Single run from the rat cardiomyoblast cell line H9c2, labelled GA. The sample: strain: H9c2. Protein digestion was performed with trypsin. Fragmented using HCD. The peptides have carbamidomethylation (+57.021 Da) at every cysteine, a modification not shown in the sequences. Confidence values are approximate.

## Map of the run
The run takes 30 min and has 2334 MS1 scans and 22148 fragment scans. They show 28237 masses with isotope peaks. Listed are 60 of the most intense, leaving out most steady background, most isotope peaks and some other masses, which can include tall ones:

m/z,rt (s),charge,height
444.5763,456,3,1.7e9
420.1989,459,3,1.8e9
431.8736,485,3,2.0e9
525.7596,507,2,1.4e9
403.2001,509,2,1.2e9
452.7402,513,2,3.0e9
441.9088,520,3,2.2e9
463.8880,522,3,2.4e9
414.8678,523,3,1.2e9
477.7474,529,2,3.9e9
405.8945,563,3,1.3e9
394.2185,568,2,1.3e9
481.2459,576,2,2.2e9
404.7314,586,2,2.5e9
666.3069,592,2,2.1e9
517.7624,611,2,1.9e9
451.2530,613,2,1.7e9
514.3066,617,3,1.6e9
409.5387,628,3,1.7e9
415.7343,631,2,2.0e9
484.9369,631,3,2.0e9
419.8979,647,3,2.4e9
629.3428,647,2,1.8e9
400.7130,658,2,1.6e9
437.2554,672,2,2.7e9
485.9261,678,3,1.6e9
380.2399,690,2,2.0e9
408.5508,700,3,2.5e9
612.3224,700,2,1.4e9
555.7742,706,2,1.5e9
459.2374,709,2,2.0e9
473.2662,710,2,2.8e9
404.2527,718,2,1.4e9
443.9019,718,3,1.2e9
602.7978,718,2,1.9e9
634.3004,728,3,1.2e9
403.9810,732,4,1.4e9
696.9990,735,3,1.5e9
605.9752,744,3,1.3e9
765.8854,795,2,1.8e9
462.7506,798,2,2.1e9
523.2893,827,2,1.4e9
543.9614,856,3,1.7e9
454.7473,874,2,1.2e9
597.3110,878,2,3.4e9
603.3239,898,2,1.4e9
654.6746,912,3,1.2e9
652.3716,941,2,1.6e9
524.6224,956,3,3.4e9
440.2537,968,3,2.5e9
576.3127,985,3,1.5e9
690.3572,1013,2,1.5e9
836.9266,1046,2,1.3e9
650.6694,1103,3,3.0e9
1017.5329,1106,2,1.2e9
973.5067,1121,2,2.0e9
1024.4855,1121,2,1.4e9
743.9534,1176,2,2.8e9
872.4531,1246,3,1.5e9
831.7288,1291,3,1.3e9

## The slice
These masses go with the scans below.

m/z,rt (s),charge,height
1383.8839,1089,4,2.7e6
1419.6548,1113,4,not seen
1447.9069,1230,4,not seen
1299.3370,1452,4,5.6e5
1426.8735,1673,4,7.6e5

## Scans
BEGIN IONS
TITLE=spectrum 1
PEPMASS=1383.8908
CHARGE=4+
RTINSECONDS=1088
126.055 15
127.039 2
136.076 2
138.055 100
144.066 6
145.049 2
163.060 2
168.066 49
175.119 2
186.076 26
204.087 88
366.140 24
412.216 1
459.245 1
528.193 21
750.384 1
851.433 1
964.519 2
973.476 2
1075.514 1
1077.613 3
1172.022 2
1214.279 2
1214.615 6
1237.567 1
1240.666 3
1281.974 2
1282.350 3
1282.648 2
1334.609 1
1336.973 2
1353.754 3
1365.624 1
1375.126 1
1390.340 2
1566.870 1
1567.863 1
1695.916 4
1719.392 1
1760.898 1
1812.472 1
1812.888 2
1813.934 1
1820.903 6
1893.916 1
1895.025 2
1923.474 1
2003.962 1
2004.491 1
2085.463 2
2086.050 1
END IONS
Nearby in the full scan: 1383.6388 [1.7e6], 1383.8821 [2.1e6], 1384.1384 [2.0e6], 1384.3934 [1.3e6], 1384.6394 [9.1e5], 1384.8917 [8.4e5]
Top hit: SQGLNLHTLLYLGGVEPSVQLSPATNMSAHFR carrying about 2093 Da of N-glycan of unsettled composition, taking the precursor as the M+2 isotope peak
Estimated probability: 90%
Identified fragments: 175.119: y1 +R, 459.245: y3 +HF, 750.384: b7, 851.433: b8 +T, 964.519: b9 +L, 1077.613: b10 +L, 1240.666: b11 +Y, 1353.754: b12 +L, 1566.870: b15 +GGV, 1695.916: b16 +E, 138.055: HexNAc fragment oxonium, 144.066: HexNAc fragment oxonium, 168.066: HexNAc-2H2O oxonium, 186.076: HexNAc-H2O oxonium, 204.087: HexNAc oxonium, 366.140: HexHexNAc oxonium, 528.193: Hex2HexNAc oxonium, 1214.279: Y1^3, 1281.974: Y2^3, 1719.392: Y0^2, 1820.903: Y1^2, 1893.916: Y1+Fuc^2, 412.216: int(PSVQ), 136.076: Imm-Y, 1214.615: Y1^3 iso1, 1567.863: b15 iso1

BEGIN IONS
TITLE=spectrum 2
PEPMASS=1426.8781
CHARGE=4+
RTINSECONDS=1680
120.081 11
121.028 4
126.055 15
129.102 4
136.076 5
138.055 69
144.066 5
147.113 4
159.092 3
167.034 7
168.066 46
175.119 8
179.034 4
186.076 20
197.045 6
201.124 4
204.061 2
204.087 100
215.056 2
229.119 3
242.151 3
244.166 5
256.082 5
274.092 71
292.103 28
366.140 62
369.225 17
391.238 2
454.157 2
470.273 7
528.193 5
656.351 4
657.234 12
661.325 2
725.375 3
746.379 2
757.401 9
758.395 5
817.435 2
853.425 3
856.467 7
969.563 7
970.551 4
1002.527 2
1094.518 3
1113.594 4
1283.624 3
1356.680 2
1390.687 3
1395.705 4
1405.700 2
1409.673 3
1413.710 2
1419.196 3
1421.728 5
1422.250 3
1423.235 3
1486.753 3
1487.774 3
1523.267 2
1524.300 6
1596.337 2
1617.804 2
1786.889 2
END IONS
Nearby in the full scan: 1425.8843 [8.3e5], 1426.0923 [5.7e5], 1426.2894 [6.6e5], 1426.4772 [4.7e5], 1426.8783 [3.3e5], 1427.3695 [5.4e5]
Top hit: LDAPTNLQFIN(+2861.00)ETDTTVIVTWTPPR picked at isotope +1
Estimated probability: 90%
Identified fragments: 175.119: y1 +R, 369.225: y3 +PP, 470.273: y4 +T, 656.351: y5 +W, 757.401: y6 +T, 856.467: y7 +V, 969.563: y8 +I, 229.119: b2 +LD, 725.375: b7, 1113.594: b10 +QFI, 1356.680: b12 +NE, 201.124: a2, 138.055: HexNAc fragment oxonium, 144.066: HexNAc fragment oxonium, 168.066: HexNAc-2H2O oxonium, 186.076: HexNAc-H2O oxonium, 204.087: HexNAc oxonium, 274.092: NeuAc-H2O oxonium, 292.103: NeuAc oxonium, 366.140: HexHexNAc oxonium, 528.193: Hex2HexNAc oxonium, 657.234: HexHexNAcNeuAc oxonium, 1421.728: Y0^2, 1523.267: Y1^2, 1786.889: Y4^2, 242.151: int(LQ), 120.081: Imm-F, 159.092: Imm-W

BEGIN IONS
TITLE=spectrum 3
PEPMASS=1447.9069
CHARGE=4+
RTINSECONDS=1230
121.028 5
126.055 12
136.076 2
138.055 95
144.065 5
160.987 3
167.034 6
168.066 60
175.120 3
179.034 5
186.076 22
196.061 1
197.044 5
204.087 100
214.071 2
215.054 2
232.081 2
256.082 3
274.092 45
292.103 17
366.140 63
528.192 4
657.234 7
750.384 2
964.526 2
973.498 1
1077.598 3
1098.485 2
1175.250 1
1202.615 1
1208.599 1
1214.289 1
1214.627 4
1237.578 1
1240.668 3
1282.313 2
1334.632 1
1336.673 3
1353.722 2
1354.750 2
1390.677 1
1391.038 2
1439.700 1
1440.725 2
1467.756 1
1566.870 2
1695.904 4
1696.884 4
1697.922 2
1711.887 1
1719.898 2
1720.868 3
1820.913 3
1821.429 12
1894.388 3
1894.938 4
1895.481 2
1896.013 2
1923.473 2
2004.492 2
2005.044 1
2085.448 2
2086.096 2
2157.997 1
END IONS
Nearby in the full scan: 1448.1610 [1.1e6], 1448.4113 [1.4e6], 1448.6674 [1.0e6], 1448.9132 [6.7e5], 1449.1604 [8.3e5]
Top hit: unknown

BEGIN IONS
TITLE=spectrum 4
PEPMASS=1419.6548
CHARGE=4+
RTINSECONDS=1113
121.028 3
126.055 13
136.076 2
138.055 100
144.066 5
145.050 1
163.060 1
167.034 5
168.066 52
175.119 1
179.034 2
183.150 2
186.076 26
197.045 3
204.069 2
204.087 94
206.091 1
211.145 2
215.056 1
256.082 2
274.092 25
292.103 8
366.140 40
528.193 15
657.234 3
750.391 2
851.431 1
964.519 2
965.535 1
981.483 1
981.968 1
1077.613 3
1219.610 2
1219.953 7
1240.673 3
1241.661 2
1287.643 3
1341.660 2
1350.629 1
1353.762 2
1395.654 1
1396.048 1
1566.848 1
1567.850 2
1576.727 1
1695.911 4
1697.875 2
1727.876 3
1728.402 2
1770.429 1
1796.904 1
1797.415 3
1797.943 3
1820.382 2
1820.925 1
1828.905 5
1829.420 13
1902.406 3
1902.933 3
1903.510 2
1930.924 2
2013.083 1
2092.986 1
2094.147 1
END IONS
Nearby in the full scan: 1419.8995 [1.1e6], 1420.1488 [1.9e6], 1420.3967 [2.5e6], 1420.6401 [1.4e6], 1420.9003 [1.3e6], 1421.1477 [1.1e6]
Top hit: unknown

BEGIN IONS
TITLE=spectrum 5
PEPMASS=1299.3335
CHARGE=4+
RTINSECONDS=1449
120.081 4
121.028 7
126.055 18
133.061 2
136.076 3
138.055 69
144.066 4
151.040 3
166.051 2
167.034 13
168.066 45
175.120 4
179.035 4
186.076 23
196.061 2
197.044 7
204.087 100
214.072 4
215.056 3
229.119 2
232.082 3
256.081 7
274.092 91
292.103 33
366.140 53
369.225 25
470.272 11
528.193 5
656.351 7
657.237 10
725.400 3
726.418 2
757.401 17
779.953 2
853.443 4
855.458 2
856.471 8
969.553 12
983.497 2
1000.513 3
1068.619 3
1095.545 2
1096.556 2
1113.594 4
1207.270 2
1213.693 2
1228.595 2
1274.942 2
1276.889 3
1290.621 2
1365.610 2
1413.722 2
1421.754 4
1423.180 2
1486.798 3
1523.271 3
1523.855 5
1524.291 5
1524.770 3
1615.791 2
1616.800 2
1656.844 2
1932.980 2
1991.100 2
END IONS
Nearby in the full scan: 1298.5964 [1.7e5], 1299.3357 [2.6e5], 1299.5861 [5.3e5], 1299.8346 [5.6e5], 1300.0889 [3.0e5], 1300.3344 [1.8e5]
Top hit: no reliable match

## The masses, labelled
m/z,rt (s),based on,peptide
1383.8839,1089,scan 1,"SQGLNLHTLLYLGGVEPSVQLSPATNMSAHFR plus an N-glycan near 2093 Da; its composition is open, taking the precursor as the M+2 isotope peak"
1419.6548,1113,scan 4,unknown
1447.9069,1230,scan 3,unknown
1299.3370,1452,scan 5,unknown
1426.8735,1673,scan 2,LDAPTNLQFIN(+2861.00)ETDTTVIVTWTPPR picked at isotope +1